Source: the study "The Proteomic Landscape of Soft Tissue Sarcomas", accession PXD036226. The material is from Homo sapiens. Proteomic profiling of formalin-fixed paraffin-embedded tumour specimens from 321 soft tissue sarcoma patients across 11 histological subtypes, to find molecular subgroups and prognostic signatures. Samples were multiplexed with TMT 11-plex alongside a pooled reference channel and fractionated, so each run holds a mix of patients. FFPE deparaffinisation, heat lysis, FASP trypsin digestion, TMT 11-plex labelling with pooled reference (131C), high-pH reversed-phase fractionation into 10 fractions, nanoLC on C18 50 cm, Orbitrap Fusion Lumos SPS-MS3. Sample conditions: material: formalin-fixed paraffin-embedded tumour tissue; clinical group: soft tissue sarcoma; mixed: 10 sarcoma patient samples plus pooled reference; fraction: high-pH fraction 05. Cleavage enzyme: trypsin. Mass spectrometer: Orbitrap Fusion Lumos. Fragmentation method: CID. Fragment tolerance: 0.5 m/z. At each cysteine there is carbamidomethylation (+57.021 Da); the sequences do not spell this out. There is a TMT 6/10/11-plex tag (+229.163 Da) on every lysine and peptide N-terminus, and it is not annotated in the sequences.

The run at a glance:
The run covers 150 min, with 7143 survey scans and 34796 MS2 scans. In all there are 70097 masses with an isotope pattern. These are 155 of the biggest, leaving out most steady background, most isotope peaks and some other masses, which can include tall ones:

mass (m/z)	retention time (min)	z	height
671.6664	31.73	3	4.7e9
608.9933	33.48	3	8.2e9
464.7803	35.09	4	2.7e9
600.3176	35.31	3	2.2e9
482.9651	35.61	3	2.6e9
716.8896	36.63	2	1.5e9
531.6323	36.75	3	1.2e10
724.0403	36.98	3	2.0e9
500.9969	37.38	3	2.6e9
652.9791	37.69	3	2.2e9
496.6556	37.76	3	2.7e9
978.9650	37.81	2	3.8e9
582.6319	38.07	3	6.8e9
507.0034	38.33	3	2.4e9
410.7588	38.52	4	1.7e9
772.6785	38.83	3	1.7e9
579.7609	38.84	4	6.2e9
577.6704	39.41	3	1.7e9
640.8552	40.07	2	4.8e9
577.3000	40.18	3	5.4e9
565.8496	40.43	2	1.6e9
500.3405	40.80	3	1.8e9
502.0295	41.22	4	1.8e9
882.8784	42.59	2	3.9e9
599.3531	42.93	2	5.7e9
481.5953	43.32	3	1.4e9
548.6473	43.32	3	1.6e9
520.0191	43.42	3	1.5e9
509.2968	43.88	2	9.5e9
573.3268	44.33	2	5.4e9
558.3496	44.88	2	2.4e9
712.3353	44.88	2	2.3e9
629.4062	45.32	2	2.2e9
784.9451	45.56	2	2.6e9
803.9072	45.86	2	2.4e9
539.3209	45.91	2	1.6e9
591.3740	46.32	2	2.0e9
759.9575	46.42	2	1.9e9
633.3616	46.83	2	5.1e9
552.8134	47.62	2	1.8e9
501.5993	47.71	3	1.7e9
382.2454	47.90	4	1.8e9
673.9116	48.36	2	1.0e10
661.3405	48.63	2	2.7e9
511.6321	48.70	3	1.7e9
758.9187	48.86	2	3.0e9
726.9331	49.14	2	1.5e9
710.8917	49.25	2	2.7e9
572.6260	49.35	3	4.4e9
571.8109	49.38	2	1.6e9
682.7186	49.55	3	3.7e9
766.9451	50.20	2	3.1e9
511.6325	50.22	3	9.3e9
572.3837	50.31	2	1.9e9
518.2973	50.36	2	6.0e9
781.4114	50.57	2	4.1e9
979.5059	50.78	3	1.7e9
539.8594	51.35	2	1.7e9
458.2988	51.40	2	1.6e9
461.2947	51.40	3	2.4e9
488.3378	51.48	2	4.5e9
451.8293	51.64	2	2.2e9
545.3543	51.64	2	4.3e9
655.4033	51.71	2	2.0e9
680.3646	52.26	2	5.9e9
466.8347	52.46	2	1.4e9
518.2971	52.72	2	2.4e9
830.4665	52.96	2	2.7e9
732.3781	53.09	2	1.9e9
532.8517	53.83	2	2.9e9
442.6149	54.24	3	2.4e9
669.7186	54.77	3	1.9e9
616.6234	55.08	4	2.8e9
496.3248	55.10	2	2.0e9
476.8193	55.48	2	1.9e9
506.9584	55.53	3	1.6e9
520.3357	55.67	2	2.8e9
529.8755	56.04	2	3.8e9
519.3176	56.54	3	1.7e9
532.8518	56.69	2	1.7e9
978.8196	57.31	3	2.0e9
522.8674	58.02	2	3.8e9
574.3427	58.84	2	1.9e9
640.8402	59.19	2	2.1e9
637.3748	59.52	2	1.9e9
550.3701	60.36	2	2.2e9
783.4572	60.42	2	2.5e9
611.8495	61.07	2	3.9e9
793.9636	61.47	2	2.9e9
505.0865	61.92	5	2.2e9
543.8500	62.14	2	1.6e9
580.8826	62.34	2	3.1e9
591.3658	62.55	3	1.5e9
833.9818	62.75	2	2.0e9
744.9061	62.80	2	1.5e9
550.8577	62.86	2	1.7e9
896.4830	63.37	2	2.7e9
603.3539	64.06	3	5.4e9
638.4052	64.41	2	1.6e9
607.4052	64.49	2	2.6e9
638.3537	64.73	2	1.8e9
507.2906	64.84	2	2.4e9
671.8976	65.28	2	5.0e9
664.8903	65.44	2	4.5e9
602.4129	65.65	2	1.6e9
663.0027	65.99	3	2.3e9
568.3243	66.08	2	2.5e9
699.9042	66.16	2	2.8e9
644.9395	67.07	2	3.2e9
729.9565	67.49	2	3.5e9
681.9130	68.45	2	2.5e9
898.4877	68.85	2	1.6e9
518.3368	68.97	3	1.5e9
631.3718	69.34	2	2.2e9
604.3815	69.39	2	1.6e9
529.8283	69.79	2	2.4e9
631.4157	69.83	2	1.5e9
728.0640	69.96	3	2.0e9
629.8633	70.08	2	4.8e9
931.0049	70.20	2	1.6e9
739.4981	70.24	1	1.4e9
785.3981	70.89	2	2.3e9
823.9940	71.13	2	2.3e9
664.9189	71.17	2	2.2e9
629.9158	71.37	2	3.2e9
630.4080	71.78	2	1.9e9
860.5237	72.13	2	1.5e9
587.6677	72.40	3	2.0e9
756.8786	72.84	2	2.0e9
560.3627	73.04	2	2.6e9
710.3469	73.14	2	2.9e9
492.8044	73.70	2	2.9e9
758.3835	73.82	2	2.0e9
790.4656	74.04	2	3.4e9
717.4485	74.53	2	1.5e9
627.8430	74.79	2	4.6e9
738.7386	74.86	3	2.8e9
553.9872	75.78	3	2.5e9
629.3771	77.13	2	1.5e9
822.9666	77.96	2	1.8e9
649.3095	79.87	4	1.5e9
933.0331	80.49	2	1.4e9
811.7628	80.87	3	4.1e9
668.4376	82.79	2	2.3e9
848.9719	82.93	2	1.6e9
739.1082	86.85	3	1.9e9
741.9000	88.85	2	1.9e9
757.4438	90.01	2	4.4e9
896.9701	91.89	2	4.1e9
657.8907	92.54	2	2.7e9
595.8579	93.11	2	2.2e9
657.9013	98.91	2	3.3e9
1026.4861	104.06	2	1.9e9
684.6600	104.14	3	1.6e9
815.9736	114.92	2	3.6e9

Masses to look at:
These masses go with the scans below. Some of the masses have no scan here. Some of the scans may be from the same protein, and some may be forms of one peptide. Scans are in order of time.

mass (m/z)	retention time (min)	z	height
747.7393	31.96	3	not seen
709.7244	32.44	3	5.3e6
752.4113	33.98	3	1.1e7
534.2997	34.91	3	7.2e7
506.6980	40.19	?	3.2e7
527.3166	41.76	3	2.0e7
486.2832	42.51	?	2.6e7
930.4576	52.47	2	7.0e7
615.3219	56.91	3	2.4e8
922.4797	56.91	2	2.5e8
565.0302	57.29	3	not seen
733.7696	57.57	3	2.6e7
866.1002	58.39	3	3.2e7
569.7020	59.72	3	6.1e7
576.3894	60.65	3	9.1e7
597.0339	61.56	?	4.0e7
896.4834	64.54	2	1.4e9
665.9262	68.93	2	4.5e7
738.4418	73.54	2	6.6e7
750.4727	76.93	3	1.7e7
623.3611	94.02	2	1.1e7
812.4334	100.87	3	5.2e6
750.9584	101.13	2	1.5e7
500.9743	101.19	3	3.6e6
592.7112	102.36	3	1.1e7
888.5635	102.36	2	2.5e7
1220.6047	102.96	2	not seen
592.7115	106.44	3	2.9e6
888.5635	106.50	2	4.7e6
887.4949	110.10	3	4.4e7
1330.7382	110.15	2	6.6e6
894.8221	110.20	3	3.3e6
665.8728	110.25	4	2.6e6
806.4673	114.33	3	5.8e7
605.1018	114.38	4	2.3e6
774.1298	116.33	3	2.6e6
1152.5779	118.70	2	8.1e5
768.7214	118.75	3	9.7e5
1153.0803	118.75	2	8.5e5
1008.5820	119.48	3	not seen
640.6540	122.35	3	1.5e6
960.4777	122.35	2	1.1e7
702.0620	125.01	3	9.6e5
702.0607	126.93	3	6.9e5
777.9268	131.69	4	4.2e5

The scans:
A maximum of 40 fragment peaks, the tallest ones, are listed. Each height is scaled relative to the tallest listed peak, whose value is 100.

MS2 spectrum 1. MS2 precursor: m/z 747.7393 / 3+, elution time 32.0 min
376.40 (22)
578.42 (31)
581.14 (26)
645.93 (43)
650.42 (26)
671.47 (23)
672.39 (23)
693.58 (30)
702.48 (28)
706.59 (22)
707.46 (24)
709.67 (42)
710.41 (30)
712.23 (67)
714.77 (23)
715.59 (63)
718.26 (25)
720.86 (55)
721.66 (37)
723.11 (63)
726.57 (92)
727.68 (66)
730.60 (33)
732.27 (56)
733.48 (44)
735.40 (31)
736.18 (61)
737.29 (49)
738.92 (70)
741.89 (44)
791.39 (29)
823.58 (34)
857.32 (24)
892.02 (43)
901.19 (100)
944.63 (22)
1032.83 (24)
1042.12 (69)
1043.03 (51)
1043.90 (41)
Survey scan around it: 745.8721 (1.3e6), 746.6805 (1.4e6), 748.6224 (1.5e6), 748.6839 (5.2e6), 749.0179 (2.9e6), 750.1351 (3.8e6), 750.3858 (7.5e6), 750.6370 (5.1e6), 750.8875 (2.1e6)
Putative peptide: NDKSEEEQSSSSVK
Probability: 0.99
Source protein: Heterogeneous nuclear ribonucleoproteins C1/C2 (HNRNPC, P07910)
Marked peaks:
y1: 376.40
y6: 823.58
y12²⁺: 892.02
b6²⁺: 581.14
b7²⁺: 645.93
b8²⁺: 709.67
precursor-H2O³⁺: 741.89

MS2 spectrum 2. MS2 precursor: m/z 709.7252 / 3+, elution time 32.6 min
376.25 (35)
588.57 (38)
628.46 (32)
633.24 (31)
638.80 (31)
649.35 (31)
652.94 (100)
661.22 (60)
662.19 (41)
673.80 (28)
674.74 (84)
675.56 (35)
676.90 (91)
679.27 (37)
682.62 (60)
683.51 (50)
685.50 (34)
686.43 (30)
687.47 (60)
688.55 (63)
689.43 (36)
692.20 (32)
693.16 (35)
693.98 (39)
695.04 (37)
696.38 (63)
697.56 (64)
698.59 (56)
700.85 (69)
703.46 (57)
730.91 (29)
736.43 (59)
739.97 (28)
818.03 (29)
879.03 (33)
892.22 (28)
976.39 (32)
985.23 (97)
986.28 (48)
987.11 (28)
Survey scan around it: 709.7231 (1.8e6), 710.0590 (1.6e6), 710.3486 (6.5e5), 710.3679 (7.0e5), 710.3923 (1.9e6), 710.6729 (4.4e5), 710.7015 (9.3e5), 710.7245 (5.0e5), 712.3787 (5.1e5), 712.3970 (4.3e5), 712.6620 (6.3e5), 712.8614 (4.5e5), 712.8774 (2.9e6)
Against scan 1, the neutral mass is about 114.04 Da lighter. Recurring here: that scan's y1 and y12²⁺. Moved by the same mass, divided by the ion's charge: scan 1's b8²⁺ to 652.94 (b7²⁺ here).
Putative peptide: DKSEEEQSSSSVK
Probability: 0.98
Source protein: Heterogeneous nuclear ribonucleoproteins C1/C2 (HNRNPC, P07910)
Marked peaks:
y1: 376.25
y4: 649.35
y5: 736.43
y12²⁺: 892.22
b7²⁺: 652.94
b8²⁺: 696.38
b9²⁺: 739.97
b9-H2O²⁺: 730.91
b11-H2O²⁺: 818.03

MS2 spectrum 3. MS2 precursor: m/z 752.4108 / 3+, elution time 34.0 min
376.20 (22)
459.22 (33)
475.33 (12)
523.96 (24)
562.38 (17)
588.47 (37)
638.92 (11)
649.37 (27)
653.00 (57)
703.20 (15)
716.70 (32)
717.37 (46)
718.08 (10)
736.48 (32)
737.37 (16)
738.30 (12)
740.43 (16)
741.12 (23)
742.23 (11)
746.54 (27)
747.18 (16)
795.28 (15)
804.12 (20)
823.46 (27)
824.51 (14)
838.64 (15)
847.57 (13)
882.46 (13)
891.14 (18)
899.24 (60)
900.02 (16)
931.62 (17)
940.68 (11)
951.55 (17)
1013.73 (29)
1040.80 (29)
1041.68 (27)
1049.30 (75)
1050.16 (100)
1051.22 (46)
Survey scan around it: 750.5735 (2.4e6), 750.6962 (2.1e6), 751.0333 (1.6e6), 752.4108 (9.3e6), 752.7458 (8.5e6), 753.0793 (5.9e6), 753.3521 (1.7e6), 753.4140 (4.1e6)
Putative peptide: no reliable match

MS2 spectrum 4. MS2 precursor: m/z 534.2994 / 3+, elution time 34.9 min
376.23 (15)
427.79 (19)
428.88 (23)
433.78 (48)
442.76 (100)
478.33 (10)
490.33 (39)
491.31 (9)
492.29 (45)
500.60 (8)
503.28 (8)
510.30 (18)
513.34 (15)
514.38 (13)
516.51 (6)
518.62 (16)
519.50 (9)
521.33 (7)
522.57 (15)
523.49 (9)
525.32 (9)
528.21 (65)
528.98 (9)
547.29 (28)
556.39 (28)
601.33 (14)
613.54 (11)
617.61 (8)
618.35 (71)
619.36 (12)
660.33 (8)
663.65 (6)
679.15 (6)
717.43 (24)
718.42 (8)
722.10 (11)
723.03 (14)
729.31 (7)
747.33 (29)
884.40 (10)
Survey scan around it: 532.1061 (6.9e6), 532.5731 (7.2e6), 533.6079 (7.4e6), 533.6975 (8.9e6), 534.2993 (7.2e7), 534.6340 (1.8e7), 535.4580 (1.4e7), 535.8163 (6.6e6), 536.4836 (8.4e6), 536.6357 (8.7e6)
Putative peptide: DSDLSHVQNK
Probability: 0.99
Source protein: Heterogeneous nuclear ribonucleoprotein Q (SYNCRIP, O60506)
Marked peaks:
y1: 376.23
y2: 490.33
y3: 618.35
y4: 717.43
y5²⁺: 427.79
b4: 660.33
b5: 747.33
b6: 884.40
b6²⁺: 442.76
b7²⁺: 492.29
b8²⁺: 556.39
b9²⁺: 613.54
y3-NH3: 601.33
b5-H2O: 729.31
b6-H2O²⁺: 433.78
b3 or b8-H2O²⁺: 547.29
y2 isotope: 491.31
y3 isotope: 619.36
y4 isotope: 718.42

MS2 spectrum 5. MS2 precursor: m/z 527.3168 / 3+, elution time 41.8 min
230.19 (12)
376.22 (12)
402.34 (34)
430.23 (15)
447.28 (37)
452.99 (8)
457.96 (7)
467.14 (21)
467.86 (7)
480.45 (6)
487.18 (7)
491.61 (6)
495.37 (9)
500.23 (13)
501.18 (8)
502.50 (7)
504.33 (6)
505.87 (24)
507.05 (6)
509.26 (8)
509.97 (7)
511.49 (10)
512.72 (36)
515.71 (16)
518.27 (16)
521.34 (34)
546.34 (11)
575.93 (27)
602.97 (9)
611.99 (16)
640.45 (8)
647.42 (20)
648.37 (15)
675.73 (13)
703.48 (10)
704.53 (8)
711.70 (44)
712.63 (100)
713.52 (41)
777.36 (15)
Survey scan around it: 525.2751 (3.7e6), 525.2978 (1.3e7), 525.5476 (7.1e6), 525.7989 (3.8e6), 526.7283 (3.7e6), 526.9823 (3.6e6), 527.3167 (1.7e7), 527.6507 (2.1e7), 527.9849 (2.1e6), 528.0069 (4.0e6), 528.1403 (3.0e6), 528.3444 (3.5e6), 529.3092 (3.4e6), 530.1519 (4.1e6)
Putative peptide: AEFAERTVAK
Probability: 0.99
Source protein: Tropomyosin alpha-4 chain (TPM4, P67936)
Marked peaks:
y1: 376.22
y2: 447.28
y3: 546.34
y4: 647.42
y5²⁺: 402.34
y7²⁺: 502.50
y8²⁺: 575.93
y9²⁺: 640.45
b2: 430.23
b5: 777.36
b7²⁺: 518.27
b9²⁺: 602.97
b6²⁺ or y6²⁺: 467.14
b7-NH3²⁺ or b7-H2O²⁺: 509.26
precursor-H2O³⁺: 521.34

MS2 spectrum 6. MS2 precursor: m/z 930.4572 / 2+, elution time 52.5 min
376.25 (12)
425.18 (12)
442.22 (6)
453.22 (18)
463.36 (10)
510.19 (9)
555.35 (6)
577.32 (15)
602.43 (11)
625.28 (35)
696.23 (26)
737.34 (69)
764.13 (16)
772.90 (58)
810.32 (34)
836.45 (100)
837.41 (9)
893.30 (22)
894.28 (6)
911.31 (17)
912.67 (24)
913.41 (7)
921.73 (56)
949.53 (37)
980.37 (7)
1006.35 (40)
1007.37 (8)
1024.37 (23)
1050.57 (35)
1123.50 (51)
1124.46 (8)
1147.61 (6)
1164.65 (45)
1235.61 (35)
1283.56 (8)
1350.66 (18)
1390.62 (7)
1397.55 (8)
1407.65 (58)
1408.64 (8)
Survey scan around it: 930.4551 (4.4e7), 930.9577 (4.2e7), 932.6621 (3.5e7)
Putative peptide: no reliable match

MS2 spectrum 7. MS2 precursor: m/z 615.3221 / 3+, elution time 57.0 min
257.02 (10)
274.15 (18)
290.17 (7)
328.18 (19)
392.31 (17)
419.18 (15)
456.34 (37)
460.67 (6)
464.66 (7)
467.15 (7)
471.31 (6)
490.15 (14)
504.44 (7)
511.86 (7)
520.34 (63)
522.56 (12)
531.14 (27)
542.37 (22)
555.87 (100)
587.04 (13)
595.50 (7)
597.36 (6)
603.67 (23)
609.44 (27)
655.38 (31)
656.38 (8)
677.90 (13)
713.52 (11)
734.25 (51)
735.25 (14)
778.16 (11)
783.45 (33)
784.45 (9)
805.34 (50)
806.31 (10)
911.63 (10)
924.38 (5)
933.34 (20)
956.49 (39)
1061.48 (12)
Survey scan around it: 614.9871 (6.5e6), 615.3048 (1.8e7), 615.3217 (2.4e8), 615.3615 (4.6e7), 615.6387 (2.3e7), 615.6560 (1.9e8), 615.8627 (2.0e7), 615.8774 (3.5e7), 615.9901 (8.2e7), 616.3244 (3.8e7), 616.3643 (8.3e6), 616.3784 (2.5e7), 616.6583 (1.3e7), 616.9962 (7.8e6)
Putative peptide: IQALQQQADEAEDR
Probability: 0.99
Source protein: Tropomyosin alpha-4 chain (TPM4, P67936)
Marked peaks:
y2: 290.17
y3: 419.18
y4: 490.15
y6: 734.25
y7: 805.34
y8: 933.34
y8²⁺: 467.15
y9: 1061.48
y9²⁺: 531.14
y10²⁺: 595.50
b2: 471.31
b3: 542.37
b4: 655.38
b4²⁺: 328.18
b5: 783.45
b5²⁺: 392.31
b6: 911.63
b6²⁺: 456.34
b7²⁺: 520.34
b8²⁺: 555.87
b10²⁺: 677.90
b11²⁺: 713.52
b12²⁺: 778.16
precursor-H2O³⁺: 609.44
b4 isotope: 656.38
y6 isotope: 735.25
b5 isotope: 784.45
y7 isotope: 806.31

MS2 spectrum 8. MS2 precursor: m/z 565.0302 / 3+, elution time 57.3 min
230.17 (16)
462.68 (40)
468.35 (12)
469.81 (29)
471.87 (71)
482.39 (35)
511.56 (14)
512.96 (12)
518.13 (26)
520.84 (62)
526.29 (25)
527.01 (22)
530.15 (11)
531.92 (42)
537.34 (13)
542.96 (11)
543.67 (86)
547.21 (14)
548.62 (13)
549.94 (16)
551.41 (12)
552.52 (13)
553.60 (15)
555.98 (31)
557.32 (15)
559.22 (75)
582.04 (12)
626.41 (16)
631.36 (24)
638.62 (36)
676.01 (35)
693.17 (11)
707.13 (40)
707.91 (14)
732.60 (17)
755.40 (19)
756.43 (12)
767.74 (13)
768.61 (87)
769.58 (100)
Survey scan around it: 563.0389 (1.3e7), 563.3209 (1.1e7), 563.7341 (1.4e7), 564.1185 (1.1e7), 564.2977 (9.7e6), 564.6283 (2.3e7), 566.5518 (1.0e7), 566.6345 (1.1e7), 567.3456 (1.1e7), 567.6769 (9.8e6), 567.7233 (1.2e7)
Putative peptide: LVAENKFGK
Probability: 0.98
Source protein: Hydroxyacyl-coenzyme A dehydrogenase, mitochondrial (HADH, Q16836)
Marked peaks:
y4²⁺: 469.81
y5²⁺: 526.29
y7²⁺: 626.41
y8²⁺: 676.01
b6²⁺: 557.32
b7²⁺: 631.36
precursor-H2O³⁺: 559.22

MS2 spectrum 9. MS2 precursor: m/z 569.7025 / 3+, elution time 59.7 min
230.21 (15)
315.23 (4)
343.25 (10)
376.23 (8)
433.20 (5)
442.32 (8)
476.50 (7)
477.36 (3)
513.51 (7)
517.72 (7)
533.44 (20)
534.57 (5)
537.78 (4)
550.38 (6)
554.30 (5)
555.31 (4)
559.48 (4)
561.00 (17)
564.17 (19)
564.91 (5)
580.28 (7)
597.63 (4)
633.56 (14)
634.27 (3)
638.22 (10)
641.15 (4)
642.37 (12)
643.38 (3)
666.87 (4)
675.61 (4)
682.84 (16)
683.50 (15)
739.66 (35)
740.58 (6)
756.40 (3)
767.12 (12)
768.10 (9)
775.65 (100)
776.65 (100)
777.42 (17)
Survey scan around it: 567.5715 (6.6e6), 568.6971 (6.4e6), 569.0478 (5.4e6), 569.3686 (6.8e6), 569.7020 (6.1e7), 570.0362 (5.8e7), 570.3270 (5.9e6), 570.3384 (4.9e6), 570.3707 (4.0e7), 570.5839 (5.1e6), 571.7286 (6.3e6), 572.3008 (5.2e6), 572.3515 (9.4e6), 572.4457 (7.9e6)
Putative peptide: no peptide assigned

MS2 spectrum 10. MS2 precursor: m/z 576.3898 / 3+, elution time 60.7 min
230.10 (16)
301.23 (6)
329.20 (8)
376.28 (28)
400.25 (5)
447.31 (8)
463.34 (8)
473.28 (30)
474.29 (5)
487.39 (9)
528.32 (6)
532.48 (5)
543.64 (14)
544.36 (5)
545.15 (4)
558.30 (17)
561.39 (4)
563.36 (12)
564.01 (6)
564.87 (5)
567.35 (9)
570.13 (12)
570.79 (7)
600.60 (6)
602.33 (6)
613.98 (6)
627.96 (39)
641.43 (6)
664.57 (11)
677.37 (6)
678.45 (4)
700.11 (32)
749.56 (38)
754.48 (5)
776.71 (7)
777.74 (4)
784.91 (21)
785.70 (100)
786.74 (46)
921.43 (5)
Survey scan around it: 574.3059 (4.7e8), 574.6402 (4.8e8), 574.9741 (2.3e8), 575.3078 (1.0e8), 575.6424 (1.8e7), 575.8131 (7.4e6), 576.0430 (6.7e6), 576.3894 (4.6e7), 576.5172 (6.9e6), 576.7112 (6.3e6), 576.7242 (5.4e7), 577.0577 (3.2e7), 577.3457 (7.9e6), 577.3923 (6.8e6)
Putative peptide: VAQILKE(+14.02)PK
Probability: 0.85
Could also be: something else (0.15)
Source protein: ATP synthase peripheral stalk subunit OSCP, mitochondrial (ATP5PO, P48047)
Marked peaks:
y1: 376.28
y2: 473.28
y4²⁺: 487.39
y5²⁺: 543.64
y6²⁺: 600.60
y7²⁺: 664.57
y8²⁺: 700.11
b1: 329.20
b2: 400.25
b3: 528.32
b4: 641.43
b5: 754.48
b7²⁺: 627.96
a1: 301.23
y2 isotope: 474.29

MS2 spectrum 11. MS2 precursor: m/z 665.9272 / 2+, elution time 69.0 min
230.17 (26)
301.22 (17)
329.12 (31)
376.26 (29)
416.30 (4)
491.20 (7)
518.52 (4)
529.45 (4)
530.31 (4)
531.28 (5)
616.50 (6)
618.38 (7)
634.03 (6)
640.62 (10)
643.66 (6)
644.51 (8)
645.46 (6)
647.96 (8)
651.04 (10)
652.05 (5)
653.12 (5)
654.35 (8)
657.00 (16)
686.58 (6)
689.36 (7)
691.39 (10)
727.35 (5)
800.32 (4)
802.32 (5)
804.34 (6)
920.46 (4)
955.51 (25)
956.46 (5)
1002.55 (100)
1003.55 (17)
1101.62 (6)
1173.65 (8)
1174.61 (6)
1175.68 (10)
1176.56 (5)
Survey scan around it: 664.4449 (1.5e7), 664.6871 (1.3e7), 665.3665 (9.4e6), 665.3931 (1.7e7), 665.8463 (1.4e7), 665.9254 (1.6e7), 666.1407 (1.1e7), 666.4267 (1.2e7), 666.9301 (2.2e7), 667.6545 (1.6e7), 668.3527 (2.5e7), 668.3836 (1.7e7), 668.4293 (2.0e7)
Putative peptide: VSDLTIPK
Probability: 0.95
Source protein: Pleckstrin homology domain-containing family G member 2 (PLEKHG2, Q9H7P9)
Marked peaks:
y1: 376.26
y7: 1002.55
b1: 329.12
b2: 416.30
b3: 531.28
b7: 955.51
b5-H2O: 727.35
a1: 301.22
precursor-H2O²⁺: 657.00
b7 isotope: 956.46
y7 isotope: 1003.55

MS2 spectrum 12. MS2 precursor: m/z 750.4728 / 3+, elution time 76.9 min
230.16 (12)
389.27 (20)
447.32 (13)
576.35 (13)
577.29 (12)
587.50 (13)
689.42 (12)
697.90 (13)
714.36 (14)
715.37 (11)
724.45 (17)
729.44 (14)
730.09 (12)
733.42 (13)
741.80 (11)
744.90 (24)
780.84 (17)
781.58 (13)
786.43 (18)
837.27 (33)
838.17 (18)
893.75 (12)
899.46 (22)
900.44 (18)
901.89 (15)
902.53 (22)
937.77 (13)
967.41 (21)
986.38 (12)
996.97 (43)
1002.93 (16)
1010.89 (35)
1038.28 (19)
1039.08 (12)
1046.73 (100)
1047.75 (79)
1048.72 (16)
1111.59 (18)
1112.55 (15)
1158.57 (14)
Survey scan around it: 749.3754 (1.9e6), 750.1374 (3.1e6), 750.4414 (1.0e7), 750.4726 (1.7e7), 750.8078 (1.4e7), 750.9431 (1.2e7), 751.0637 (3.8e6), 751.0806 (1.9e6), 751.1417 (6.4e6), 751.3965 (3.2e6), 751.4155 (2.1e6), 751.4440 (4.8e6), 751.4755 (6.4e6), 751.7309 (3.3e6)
Putative peptide: no confident match

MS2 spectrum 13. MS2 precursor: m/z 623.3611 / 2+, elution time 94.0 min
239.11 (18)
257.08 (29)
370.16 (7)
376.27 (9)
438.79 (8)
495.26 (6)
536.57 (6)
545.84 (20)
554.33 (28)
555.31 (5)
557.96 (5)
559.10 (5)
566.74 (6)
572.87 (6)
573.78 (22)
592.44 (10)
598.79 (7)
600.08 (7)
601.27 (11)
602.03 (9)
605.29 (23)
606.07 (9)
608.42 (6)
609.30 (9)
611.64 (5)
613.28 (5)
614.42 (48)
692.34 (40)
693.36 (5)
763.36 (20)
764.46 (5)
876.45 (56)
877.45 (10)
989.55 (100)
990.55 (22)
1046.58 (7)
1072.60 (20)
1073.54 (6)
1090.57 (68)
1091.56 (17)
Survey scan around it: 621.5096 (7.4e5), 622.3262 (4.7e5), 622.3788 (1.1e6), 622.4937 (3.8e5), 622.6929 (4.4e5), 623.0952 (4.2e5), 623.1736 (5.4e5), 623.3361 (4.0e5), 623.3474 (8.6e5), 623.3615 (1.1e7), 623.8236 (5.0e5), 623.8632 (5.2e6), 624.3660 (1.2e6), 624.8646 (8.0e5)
Putative peptide: FSLDALITH
Probability: 0.99
Source protein: Alcohol dehydrogenase 1A (ADH1A, P07327) (or a close relative)
Marked peaks:
y2: 257.08
y3: 370.16
y5: 554.33
b4: 692.34
b5: 763.36
b6: 876.45
b7: 989.55
b8: 1090.57
y2-H2O: 239.11
b8-H2O: 1072.60
precursor-H2O²⁺: 614.42
y5 isotope: 555.31
b4 isotope: 693.36
b6 isotope: 877.45
b7 isotope: 990.55
b8-H2O isotope: 1073.54
b8 isotope: 1091.56

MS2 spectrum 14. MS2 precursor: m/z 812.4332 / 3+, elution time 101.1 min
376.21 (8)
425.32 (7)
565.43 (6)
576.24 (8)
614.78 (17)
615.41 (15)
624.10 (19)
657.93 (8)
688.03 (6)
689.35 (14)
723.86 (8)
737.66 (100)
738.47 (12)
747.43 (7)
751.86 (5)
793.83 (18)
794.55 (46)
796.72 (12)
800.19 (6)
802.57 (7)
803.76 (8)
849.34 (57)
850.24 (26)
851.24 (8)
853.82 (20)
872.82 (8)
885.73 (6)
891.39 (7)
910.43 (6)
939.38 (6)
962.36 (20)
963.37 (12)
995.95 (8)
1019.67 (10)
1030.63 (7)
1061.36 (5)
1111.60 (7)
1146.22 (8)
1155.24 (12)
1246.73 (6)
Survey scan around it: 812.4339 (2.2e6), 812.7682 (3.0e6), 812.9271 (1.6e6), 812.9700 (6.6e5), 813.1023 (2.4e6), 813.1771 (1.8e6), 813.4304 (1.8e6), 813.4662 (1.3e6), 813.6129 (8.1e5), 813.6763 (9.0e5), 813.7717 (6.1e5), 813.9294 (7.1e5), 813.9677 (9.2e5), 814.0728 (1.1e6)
Putative peptide: ALGFTDIVTVQVLPQCECR
Probability: 0.90
Source protein: Integrin beta-2 (ITGB2, P05107)
Marked peaks:
y6: 849.34
y6²⁺: 425.32
y7: 962.36
y8: 1061.36
b10: 1246.73
b11²⁺: 688.03
b12²⁺: 737.66
b13²⁺: 793.83
b9-H2O²⁺: 565.43
b10-H2O²⁺: 614.78
y4 or b10²⁺: 624.10
y6 isotope: 850.24
y7 isotope: 963.37

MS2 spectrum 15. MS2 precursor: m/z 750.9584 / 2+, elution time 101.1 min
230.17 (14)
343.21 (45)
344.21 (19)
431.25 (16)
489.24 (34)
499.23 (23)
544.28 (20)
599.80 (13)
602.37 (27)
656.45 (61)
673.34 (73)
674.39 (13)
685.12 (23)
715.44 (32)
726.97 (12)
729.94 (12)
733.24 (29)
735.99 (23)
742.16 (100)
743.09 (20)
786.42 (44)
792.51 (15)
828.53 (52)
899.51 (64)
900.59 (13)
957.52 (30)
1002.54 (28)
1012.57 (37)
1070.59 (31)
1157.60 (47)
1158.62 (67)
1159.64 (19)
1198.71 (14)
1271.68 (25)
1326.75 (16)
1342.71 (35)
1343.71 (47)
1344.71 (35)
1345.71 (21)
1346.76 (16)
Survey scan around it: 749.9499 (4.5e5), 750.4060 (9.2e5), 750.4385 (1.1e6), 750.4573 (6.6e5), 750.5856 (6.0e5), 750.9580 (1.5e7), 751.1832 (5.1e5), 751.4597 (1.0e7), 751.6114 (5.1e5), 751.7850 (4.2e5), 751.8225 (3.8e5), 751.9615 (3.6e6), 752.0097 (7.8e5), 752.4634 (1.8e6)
Putative peptide: NSLEILLGSIGR
Probability: 0.99
Source protein: COMM domain-containing protein 3 (COMMD3, Q9UBI1)
Marked peaks:
y5: 489.24
y6: 602.37
y7: 715.44
y8: 828.53
y9: 957.52
y10: 1070.59
y11: 1157.60
b1: 344.21
b2: 431.25
b3: 544.28
b4: 673.34
b5: 786.42
b6: 899.51
b7: 1012.57
b11: 1326.75
precursor-H2O²⁺: 742.16
b4 isotope: 674.39
b6 isotope: 900.59

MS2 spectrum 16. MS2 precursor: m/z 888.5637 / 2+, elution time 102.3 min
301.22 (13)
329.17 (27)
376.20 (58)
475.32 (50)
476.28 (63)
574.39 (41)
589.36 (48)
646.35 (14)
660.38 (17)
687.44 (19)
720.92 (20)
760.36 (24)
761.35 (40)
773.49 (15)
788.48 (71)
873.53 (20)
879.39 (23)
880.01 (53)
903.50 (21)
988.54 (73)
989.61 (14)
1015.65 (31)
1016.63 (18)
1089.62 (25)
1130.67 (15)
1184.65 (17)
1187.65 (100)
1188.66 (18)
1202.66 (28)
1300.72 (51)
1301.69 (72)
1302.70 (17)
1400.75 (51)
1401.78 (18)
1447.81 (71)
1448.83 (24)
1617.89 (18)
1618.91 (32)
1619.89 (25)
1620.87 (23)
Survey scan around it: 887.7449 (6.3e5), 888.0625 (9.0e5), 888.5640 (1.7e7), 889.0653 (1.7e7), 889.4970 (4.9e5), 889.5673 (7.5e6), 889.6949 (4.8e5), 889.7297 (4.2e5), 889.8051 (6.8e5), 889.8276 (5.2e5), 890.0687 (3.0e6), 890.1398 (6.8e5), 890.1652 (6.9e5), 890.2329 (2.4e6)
Putative peptide: VFIGNLN(+0.98)TLVVK
Probability: 0.99
Source protein: Heterogeneous nuclear ribonucleoproteins C1/C2 (HNRNPC, P07910) (or a close relative)
Marked peaks:
y1: 376.20
y2: 475.32
y3: 574.39
y4: 687.44
y5: 788.48
y6: 903.50
y7: 1016.63
y8: 1130.67
y9: 1187.65
y10: 1300.72
y11: 1447.81
b1: 329.17
b2: 476.28
b3: 589.36
b4: 646.35
b5: 760.36
b6: 873.53
b7: 988.54
b8: 1089.62
b9: 1202.66
b10: 1301.69
b11: 1400.75
b9-H2O: 1184.65
a1: 301.22
precursor-H2O²⁺: 879.39
b7 isotope: 989.61
y9 isotope: 1188.66
b10 isotope: 1302.70
b11 isotope: 1401.78
y11 isotope: 1448.83

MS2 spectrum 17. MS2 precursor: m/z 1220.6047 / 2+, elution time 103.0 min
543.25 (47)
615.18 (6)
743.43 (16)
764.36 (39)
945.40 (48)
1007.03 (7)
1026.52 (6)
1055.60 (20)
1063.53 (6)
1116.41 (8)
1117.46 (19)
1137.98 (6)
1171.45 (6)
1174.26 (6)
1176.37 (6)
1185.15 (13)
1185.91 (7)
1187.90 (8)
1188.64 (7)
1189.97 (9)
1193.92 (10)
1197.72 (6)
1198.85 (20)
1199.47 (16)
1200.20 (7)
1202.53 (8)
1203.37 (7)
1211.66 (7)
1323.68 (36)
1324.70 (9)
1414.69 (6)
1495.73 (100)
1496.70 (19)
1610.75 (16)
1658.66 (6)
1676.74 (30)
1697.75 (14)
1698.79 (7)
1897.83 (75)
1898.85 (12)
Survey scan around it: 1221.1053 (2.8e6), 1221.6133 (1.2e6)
Putative peptide: TPDGTEN(+0.98)GDFLALDLGGTNFR
Probability: 0.90
Source protein: Hexokinase-1 (HK1, P19367)
Marked peaks:
y7: 764.36
y10: 1063.53
y12: 1323.68
y14: 1495.73
y15: 1610.75
y18: 1897.83
y19²⁺: 1007.03
y20²⁺: 1055.60
b3: 543.25
b7: 945.40
b9: 1117.46
b14: 1676.74
b14-H2O: 1658.66
precursor-H2O²⁺: 1211.66
y12 isotope: 1324.70
y14 isotope: 1496.70
y18 isotope: 1898.85

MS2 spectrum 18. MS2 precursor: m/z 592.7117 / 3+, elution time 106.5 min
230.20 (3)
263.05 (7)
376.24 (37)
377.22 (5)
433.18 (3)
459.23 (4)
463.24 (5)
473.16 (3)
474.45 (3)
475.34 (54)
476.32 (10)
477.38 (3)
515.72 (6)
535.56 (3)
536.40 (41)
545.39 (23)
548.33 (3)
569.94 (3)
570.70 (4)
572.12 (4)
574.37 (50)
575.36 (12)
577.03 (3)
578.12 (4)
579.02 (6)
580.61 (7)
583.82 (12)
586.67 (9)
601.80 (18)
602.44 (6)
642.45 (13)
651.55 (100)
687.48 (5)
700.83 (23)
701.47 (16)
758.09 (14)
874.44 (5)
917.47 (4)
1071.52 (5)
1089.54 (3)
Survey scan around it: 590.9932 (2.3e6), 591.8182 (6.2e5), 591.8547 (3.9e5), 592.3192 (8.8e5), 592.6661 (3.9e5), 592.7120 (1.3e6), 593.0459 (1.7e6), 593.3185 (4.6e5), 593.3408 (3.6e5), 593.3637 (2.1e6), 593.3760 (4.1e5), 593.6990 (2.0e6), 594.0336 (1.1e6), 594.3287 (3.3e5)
The same neutral mass as scan 16, in a different charge state, but 4 min later. A modification may sit on another residue here, which would move the fragments between the two sites. Shared peaks include that scan's b8, y1, y2, y3 and y4.
Putative peptide: VFIGN(+0.98)LNTLVVK
Probability: 0.85
Could also be: VFIGNLN(+0.98)TLVVK (0.10)
The peaks do not settle the modification site.
Source protein: Heterogeneous nuclear ribonucleoproteins C1/C2 (HNRNPC, P07910) (or a close relative)
Marked peaks under the best match:
y1: 376.24
y2: 475.34
y3: 574.37
y4: 687.48
b6: 874.44
b8: 1089.54
b8²⁺: 545.39
b9²⁺: 601.80
b10²⁺: 651.55
b11²⁺: 700.83
b8-H2O: 1071.52
b8-H2O²⁺: 536.40
precursor-H2O³⁺: 586.67
y1 isotope: 377.22
y3 isotope: 575.36

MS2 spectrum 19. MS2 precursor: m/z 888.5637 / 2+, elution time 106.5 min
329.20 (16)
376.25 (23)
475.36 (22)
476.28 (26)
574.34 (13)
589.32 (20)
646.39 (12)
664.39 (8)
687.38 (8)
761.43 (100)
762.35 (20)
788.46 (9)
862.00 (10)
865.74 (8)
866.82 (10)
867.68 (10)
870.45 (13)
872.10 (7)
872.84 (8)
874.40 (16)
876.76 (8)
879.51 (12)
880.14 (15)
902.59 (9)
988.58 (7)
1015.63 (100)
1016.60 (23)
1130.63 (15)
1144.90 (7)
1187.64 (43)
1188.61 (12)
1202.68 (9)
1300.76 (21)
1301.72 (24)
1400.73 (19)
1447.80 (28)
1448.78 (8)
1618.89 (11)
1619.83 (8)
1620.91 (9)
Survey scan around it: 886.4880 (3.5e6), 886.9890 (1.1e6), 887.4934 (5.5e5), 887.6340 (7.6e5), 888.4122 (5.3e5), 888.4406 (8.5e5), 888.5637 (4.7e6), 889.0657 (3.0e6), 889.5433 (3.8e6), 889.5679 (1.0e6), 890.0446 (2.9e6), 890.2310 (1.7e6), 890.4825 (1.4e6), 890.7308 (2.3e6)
The same precursor as scan 16, but 4 min later. A modification may sit on another residue here, which would move the fragments between the two sites. Recurring here: that scan's y2, y3, y4, y5, y8, y9, y10 and y11.
Putative peptide: VFIGN(+0.98)LNTLVVK
Probability: 0.99
Source protein: Heterogeneous nuclear ribonucleoproteins C1/C2 (HNRNPC, P07910) (or a close relative)
Marked peaks:
y1: 376.25
y2: 475.36
y3: 574.34
y4: 687.38
y5: 788.46
y6: 902.59
y7: 1015.63
y8: 1130.63
y9: 1187.64
y10: 1300.76
y11: 1447.80
b1: 329.20
b2: 476.28
b3: 589.32
b4: 646.39
b5: 761.43
b6: 874.40
b7: 988.58
b9: 1202.68
b10: 1301.72
b11: 1400.73
precursor-H2O²⁺: 879.51
b5 isotope: 762.35
y7 isotope: 1016.60
y9 isotope: 1188.61
y11 isotope: 1448.78

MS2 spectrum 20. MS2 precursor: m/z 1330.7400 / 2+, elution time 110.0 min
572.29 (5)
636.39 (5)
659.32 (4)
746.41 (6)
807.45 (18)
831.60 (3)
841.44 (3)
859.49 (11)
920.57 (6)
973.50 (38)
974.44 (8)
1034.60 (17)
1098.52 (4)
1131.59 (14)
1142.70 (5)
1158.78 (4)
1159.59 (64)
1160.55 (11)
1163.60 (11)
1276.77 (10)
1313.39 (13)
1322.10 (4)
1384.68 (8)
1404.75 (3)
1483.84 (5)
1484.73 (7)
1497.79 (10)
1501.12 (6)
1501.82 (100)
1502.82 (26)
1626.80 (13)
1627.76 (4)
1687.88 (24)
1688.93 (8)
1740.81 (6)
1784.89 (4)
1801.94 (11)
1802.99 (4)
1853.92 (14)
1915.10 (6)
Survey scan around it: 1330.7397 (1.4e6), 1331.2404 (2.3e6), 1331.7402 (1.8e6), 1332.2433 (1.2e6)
Putative peptide: VNESSLNWPQLENIGNFIK
Probability: 0.99
Source protein: Calponin-3 (CNN3, Q15417)
Marked peaks:
y3: 636.39
y5: 807.45
y6: 920.57
y7: 1034.60
y8: 1163.60
y9: 1276.77
y10: 1404.75
y11: 1501.82
y12: 1687.88
y13: 1801.94
y14: 1915.10
b3: 572.29
b4: 659.32
b5: 746.41
b6: 859.49
b7: 973.50
b8: 1159.59
b10: 1384.68
b11: 1497.79
b12: 1626.80
b13: 1740.81
b14: 1853.92
y11-H2O: 1483.84
y11-NH3: 1484.73
y13-NH3: 1784.89
b6-H2O: 841.44
b8-NH3: 1142.70
a8: 1131.59
b7 isotope: 974.44
b8 isotope: 1160.55
y11 isotope: 1502.82
b12 isotope: 1627.76
y12 isotope: 1688.93
y13 isotope: 1802.99

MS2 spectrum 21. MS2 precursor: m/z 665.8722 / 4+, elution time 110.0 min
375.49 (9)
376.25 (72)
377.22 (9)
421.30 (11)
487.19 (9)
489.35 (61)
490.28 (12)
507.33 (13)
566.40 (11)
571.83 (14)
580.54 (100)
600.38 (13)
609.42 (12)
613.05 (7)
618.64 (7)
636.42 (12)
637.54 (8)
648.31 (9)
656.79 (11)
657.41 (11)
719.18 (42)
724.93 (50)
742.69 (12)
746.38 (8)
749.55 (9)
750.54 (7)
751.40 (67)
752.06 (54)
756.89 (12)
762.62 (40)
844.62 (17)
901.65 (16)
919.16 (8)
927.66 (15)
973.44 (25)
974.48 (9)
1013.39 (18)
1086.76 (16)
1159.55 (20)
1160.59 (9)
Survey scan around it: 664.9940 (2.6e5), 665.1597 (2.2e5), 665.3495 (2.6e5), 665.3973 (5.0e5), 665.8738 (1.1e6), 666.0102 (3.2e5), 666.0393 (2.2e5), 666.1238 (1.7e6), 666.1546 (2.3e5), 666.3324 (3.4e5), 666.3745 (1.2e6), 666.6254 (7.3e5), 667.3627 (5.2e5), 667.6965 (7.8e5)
Same neutral mass as scan 20, in a different charge state and at about the same time. Recurring here: scan 20's b5, b7, b8 and y3.
Putative peptide: VNESSLNWPQLENIGNFIK
Probability: 0.99
Source protein: Calponin-3 (CNN3, Q15417)
Marked peaks:
y1: 376.25
y2: 489.35
y3: 636.42
y11²⁺: 751.40
y12²⁺: 844.62
y13²⁺: 901.65
b5: 746.38
b7: 973.44
b7²⁺: 487.19
b8: 1159.55
b11²⁺: 749.55
b14²⁺: 927.66
b16²⁺: 1013.39
b17²⁺: 1086.76
y1 isotope: 377.22
y2 isotope: 490.28
b7 isotope: 974.48
b8 isotope: 1160.59

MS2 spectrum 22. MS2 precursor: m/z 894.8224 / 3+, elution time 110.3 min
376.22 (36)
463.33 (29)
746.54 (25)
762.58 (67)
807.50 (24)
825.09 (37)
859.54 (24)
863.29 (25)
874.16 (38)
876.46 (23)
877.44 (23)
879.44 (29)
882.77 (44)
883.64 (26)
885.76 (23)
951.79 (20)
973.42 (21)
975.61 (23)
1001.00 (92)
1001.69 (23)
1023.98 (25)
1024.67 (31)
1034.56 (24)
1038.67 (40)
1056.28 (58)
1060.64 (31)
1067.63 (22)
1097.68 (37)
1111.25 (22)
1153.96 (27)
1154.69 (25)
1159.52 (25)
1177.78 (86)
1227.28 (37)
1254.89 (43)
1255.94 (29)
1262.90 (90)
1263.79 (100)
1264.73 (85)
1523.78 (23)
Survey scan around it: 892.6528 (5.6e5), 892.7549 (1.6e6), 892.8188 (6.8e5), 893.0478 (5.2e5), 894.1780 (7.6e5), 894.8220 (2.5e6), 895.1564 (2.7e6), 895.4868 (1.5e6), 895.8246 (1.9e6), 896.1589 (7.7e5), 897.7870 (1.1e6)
Against scan 20, the neutral mass is about 21.98 Da heavier. Recurring here: scan 20's b5, b6, b7, b8, y5 and y7. Moved by the same mass: that scan's y11 to 1523.78.
Putative peptide: VNESSLNWPQLENIGNFIK with a sodium ion in place of a proton (+21.982 Da); the site is not settled
Probability: 0.90
Source protein: Calponin-3 (CNN3, Q15417)
Marked peaks:
y1: 376.22
y5: 807.50
y7: 1034.56
y11: 1523.78
y11²⁺: 762.58
y16²⁺: 1056.28
y18²⁺: 1177.78
b5: 746.54
b6: 859.54
b7: 973.42
b8: 1159.52
b12²⁺: 825.09
b16²⁺: 1023.98
b17²⁺: 1097.68
b18²⁺: 1153.96

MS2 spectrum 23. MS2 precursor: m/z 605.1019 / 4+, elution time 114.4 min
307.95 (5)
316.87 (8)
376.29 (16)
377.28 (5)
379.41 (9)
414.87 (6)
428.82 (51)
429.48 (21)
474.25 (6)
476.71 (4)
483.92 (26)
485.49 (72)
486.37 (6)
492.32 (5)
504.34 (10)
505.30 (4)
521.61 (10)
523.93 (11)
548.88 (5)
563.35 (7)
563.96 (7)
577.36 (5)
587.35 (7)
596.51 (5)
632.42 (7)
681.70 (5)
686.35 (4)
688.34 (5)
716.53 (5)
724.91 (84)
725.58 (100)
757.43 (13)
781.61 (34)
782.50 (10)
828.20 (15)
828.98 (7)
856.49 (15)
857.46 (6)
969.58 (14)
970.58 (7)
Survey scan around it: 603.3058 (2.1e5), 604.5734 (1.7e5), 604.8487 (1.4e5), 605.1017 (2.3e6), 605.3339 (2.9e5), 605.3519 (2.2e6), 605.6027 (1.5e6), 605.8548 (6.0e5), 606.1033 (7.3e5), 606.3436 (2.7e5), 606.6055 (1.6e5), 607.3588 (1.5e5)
Putative peptide: ISVNNVLPVFDNLMQQK
Probability: 0.90
Source protein: Cathepsin D (CTSD, P07339)
Marked peaks:
y1: 376.29
y2: 504.34
y3: 632.42
y3²⁺: 316.87
y10²⁺: 724.91
y11²⁺: 781.61
b5: 757.43
b5²⁺: 379.41
b6: 856.49
b6²⁺: 428.82
b7: 969.58
b7²⁺: 485.49
b13²⁺: 828.20
y1 isotope: 377.28
y2 isotope: 505.30
b6 isotope: 857.46
b7 isotope: 970.58

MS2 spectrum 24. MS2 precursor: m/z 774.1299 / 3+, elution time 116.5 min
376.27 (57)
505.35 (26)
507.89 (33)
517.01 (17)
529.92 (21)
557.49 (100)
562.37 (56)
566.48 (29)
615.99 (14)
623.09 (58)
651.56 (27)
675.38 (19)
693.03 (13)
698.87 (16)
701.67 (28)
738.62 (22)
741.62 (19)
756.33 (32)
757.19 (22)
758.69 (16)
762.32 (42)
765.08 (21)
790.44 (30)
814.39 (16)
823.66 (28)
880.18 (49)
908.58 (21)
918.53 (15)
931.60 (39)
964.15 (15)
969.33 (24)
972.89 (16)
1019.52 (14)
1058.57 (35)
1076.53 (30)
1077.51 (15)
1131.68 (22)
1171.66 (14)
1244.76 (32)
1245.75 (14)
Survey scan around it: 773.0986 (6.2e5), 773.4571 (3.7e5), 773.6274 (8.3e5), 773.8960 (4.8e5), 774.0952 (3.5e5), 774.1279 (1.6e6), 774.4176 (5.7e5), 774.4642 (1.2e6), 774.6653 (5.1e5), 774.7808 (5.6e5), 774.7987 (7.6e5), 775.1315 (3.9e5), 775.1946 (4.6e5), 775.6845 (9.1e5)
Putative peptide: FISIAGLTVLGTQDLGEK
Probability: 0.99
Source protein: Collagen alpha-3(V) chain (COL5A3, P25940)
Marked peaks:
y1: 376.27
y2: 505.35
y3: 562.37
y4: 675.38
y5: 790.44
y6: 918.53
y7: 1019.52
y8: 1076.53
b7: 931.60
b8²⁺: 517.01
b9: 1131.68
b9²⁺: 566.48
b10: 1244.76
b10²⁺: 623.09
b11²⁺: 651.56
b14²⁺: 823.66
b15²⁺: 880.18
b16²⁺: 908.58
y8-H2O: 1058.57
y9-H2O: 1171.66
b9-H2O²⁺: 557.49
b12-H2O²⁺: 693.03
b17-H2O²⁺ or y17-NH3²⁺: 964.15
y17²⁺ or b17²⁺: 972.89
y8 isotope: 1077.51
b10 isotope: 1245.75

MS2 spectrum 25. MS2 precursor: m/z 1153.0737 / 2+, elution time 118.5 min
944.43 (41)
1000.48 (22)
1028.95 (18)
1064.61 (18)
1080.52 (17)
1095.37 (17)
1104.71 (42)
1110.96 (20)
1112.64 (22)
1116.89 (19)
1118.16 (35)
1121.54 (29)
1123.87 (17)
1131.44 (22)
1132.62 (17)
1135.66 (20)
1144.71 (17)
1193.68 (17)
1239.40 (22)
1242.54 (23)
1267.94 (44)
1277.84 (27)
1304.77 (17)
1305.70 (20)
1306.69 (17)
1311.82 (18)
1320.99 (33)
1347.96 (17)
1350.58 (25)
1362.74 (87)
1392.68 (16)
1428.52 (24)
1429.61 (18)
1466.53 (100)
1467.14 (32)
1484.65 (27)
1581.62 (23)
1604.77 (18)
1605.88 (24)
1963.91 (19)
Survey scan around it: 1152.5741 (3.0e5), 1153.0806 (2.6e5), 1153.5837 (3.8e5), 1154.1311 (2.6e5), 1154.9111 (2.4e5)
Putative peptide: not identified

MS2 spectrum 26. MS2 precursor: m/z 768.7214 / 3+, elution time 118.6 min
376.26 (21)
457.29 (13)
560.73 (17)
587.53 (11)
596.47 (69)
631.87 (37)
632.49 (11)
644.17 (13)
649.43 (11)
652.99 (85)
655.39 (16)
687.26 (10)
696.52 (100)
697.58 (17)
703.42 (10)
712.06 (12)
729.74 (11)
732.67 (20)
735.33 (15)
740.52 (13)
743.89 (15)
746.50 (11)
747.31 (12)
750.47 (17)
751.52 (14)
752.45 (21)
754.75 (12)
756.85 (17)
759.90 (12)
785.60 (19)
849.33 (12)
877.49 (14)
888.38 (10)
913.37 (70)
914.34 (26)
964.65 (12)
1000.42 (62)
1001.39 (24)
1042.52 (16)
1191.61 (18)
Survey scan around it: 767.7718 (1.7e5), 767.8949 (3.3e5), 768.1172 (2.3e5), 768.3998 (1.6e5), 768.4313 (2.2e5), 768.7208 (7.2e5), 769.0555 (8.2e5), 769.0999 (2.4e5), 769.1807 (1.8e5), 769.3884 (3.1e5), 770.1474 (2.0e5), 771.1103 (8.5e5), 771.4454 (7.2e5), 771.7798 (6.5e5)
Putative peptide: LWSNFWGALSPDEYYAR
Probability: 0.90
Source protein: Multifunctional procollagen lysine hydroxylase and glycosyltransferase LH3 (PLOD3, O60568)
Marked peaks:
y7: 913.37
y7²⁺: 457.29
y8: 1000.42
y15²⁺: 888.38
b5: 877.49
b8: 1191.61
b8²⁺: 596.47
b9²⁺: 652.99
b10²⁺: 696.52
b8-H2O²⁺: 587.53
y7 isotope: 914.34
y8 isotope: 1001.39

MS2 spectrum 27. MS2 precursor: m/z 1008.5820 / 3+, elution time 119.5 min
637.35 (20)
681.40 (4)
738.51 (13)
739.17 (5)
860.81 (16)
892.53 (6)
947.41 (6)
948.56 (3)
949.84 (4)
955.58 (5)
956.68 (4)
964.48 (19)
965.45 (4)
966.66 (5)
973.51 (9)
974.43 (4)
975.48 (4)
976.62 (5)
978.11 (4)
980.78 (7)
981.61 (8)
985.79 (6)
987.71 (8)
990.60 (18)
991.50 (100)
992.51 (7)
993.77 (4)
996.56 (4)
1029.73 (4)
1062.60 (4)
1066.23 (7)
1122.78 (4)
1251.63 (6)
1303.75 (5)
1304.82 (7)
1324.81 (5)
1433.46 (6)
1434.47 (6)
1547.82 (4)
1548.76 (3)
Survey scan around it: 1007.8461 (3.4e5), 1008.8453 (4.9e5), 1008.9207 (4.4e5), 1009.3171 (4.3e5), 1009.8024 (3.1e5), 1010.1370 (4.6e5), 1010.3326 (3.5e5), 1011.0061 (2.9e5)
Putative peptide: AIEALKEFN(+0.98)EDGALAVLQQFK with an M+1 precursor
Probability: 0.40
Could also be: something else (0.60)
Source protein: Heterogeneous nuclear ribonucleoprotein Q (SYNCRIP, O60506), if the peptide is right
Marked peaks:
y5: 892.53
y6: 991.50
y7: 1062.60
y10: 1303.75
y12: 1547.82
b9²⁺: 738.51
b11²⁺: 860.81
b16²⁺: 1066.23
b17²⁺: 1122.78
y6-H2O: 973.51
y6-H2O isotope: 974.43
y6 isotope: 992.51
y12 isotope: 1548.76

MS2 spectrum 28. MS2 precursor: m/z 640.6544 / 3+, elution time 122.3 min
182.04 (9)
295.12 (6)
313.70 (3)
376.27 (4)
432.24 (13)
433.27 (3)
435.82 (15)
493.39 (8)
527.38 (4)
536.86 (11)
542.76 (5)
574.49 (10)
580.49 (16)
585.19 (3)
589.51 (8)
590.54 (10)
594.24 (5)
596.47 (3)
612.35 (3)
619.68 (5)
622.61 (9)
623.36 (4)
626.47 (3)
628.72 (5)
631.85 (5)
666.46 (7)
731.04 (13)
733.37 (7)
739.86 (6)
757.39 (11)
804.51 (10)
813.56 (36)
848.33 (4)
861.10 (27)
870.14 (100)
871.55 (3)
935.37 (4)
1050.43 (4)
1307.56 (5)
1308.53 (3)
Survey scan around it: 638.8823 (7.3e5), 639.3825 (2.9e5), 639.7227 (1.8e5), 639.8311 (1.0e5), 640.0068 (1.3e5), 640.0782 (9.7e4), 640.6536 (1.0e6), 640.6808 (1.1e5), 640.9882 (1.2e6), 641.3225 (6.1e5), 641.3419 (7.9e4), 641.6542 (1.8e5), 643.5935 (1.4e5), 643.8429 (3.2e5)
Putative peptide: TTPPMLDSDGSFFLY
Probability: 0.99
Source protein: Immunoglobulin heavy constant gamma 3 (IGHG3, P01860) (or a close relative)
Marked peaks:
y1: 182.04
y2: 295.12
y6: 733.37
y7: 848.33
y8: 935.37
y9: 1050.43
b2: 432.24
b4: 626.47
b4²⁺: 313.70
b5: 757.39
b6²⁺: 435.82
b7²⁺: 493.39
b8²⁺: 536.86
b9²⁺: 594.24
b10²⁺: 622.61
b11²⁺: 666.46
b12²⁺: 739.86
b13²⁺: 813.56
b14²⁺: 870.14
b9-H2O²⁺: 585.19
b12-H2O²⁺: 731.04
b13-H2O²⁺: 804.51
b14-H2O²⁺: 861.10
b2 isotope: 433.27

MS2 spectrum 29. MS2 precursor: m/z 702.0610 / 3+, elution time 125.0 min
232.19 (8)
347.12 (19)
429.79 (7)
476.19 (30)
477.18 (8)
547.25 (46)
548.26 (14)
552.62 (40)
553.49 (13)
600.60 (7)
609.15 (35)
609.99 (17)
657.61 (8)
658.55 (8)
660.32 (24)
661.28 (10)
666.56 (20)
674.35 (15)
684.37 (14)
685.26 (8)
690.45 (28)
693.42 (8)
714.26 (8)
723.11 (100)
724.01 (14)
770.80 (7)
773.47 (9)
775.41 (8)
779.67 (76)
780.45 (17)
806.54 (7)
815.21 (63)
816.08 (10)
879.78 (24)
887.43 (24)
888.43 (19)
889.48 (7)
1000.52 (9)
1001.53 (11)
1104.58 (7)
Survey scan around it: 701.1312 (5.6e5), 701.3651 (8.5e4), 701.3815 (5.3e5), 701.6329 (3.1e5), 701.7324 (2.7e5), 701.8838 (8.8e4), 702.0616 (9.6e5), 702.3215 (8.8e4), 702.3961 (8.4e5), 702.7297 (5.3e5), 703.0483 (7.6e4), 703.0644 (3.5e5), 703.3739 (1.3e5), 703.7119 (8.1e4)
Putative peptide: FSPLTTN(+0.98)LINLLAEN(+0.98)GR
Probability: 0.90
Source protein: ATP synthase peripheral stalk subunit OSCP, mitochondrial (ATP5PO, P48047)
Marked peaks:
y2: 232.19
y3: 347.12
y4: 476.19
y5: 547.25
y6: 660.32
y7: 773.47
y8: 887.43
y9: 1000.52
b4: 674.35
b5: 775.41
b8: 1104.58
b8²⁺: 552.62
b9²⁺: 609.15
b10²⁺: 666.56
b11²⁺: 723.11
b12²⁺: 779.67
b13²⁺: 815.21
b14²⁺: 879.78
b9-H2O²⁺: 600.60
b10-H2O²⁺: 657.61
y4 isotope: 477.18
y5 isotope: 548.26
y6 isotope: 661.28

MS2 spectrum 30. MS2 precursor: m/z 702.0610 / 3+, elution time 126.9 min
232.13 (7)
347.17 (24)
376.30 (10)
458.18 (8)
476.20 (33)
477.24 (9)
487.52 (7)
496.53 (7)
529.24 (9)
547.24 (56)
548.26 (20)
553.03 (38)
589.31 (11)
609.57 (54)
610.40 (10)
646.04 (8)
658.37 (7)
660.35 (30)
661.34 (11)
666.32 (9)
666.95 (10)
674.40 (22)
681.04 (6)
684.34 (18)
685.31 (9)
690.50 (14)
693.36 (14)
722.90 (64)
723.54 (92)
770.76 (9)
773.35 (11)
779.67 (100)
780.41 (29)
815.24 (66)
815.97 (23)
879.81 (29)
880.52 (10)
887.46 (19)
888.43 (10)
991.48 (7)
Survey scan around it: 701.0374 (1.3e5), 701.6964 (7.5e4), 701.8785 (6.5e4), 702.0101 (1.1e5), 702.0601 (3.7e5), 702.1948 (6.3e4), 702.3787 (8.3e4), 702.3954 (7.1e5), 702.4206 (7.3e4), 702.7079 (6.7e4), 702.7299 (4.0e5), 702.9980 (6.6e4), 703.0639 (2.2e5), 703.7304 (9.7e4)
Same precursor as scan 29, but 2 min later. The peaks in common include that scan's b14²⁺, y2, y3, y4, y5, y6, y7 and y8.
Putative peptide: FSPLTTN(+0.98)LINLLAEN(+0.98)GR
Probability: 0.95
Source protein: ATP synthase peripheral stalk subunit OSCP, mitochondrial (ATP5PO, P48047)
Marked peaks:
y2: 232.13
y3: 347.17
y4: 476.20
y5: 547.24
y6: 660.35
y7: 773.35
y8: 887.46
b4: 674.40
b7: 991.48
b8²⁺: 553.03
b9²⁺: 609.57
b10²⁺: 666.32
b11²⁺: 722.90
b12²⁺: 779.67
b13²⁺: 815.24
b14²⁺: 879.81
y4-H2O: 458.18
y5-H2O: 529.24
y4 isotope: 477.24
y5 isotope: 548.26
y6 isotope: 661.34
y8 isotope: 888.43

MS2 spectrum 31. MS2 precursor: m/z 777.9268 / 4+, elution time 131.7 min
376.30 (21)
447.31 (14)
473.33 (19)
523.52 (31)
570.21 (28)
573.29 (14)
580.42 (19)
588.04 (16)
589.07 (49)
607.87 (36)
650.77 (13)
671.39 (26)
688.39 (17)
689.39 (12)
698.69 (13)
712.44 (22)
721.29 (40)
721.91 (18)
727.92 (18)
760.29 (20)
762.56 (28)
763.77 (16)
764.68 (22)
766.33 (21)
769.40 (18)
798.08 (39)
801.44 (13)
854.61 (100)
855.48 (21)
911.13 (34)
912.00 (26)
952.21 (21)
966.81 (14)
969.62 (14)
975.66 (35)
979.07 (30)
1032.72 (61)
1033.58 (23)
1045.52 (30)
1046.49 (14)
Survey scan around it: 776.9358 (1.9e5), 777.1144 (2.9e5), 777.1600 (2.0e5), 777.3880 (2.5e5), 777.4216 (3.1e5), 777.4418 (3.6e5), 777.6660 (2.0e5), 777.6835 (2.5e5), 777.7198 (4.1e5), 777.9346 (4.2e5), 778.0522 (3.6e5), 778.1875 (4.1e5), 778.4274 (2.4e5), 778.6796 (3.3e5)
Putative peptide: LGDPAEYAHLVQAIIENPFLN(+0.98)GEVIR
Probability: 0.95
Source protein: 3-hydroxyacyl-CoA dehydrogenase type-2 (HSD17B10, Q99714)
Marked peaks:
y5: 573.29
y6: 688.39
y7: 801.44
y9: 1045.52
y9²⁺: 523.52
y10²⁺: 580.42
b11²⁺: 698.69
b12²⁺: 762.56
b13²⁺: 798.08
b14²⁺: 854.61
b15²⁺: 911.13
b17²⁺: 1032.72
y6-NH3: 671.39
b16²⁺ or b7: 975.66

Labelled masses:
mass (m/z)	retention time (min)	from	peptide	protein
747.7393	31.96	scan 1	NDKSEEEQSSSSVK	HNRNPC
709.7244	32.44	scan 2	DKSEEEQSSSSVK	HNRNPC
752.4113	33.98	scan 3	unknown	-
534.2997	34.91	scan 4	DSDLSHVQNK	SYNCRIP
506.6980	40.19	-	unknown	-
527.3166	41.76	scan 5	AEFAERTVAK	TPM4
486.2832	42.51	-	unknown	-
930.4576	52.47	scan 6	unknown	-
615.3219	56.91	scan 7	IQALQQQADEAEDR	TPM4
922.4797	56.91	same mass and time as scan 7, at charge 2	IQALQQQADEAEDR	TPM4
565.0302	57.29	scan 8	LVAENKFGK	HADH
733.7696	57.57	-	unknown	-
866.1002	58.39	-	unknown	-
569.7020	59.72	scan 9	unknown	-
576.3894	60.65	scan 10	VAQILKE(+14.02)PK	ATP5PO
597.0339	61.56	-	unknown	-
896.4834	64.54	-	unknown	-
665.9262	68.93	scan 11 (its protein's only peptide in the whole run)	VSDLTIPK	PLEKHG2 (rests on one peptide)
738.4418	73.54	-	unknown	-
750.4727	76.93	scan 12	unknown	-
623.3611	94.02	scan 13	FSLDALITH	ADH1A (or a close relative)
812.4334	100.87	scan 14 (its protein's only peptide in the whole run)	ALGFTDIVTVQVLPQCECR	ITGB2 (rests on one peptide)
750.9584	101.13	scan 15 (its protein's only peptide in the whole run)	NSLEILLGSIGR	COMMD3 (rests on one peptide)
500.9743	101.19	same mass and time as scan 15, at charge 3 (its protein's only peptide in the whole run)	NSLEILLGSIGR	COMMD3 (rests on one peptide)
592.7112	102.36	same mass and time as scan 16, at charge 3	VFIGNLN(+0.98)TLVVK	HNRNPC (or a close relative)
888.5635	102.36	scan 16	VFIGNLN(+0.98)TLVVK	HNRNPC (or a close relative)
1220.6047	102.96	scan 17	TPDGTEN(+0.98)GDFLALDLGGTNFR	HK1
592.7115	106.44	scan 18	VFIGN(+0.98)LNTLVVK (site uncertain)	HNRNPC (or a close relative)
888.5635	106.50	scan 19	VFIGN(+0.98)LNTLVVK	HNRNPC (or a close relative)
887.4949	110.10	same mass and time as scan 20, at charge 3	VNESSLNWPQLENIGNFIK	CNN3
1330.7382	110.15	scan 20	VNESSLNWPQLENIGNFIK	CNN3
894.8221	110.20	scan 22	VNESSLNWPQLENIGNFIK with a sodium ion in place of a proton (+21.982 Da) (unlocalised)	CNN3
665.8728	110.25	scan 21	VNESSLNWPQLENIGNFIK	CNN3
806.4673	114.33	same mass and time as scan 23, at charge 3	ISVNNVLPVFDNLMQQK	CTSD
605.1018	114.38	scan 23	ISVNNVLPVFDNLMQQK	CTSD
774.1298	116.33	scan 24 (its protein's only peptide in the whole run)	FISIAGLTVLGTQDLGEK	COL5A3 (rests on one peptide)
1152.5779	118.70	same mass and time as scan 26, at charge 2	LWSNFWGALSPDEYYAR	PLOD3
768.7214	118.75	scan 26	LWSNFWGALSPDEYYAR	PLOD3
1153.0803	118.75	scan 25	unknown	-
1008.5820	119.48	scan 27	AIEALKEFN(+0.98)EDGALAVLQQFK with an M+1 precursor (only a guess)	SYNCRIP, if the peptide is right
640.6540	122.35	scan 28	TTPPMLDSDGSFFLY	IGHG3 (or a close relative)
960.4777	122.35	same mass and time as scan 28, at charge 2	TTPPMLDSDGSFFLY	IGHG3 (or a close relative)
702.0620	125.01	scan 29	FSPLTTN(+0.98)LINLLAEN(+0.98)GR	ATP5PO
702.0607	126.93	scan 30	FSPLTTN(+0.98)LINLLAEN(+0.98)GR	ATP5PO
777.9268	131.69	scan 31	LGDPAEYAHLVQAIIENPFLN(+0.98)GEVIR	HSD17B10

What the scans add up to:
- Scans 1, 2, 16, 18 and 19: 3 peptides of Heterogeneous nuclear ribonucleoproteins C1/C2 (HNRNPC, P07910). These scans cover residues 18-29 and 230-243 of its 306 residues. 1 of the peptides could also come from a close relative.
- Scans 5 and 7: 2 peptides of Tropomyosin alpha-4 chain (TPM4, P67936). These scans cover residues 14-27 and 203-212 of its 248 residues.
- Scans 10, 29 and 30: 2 peptides of ATP synthase peripheral stalk subunit OSCP, mitochondrial (ATP5PO, P48047). These scans cover residues 65-73 and 101-117 of its 213 residues.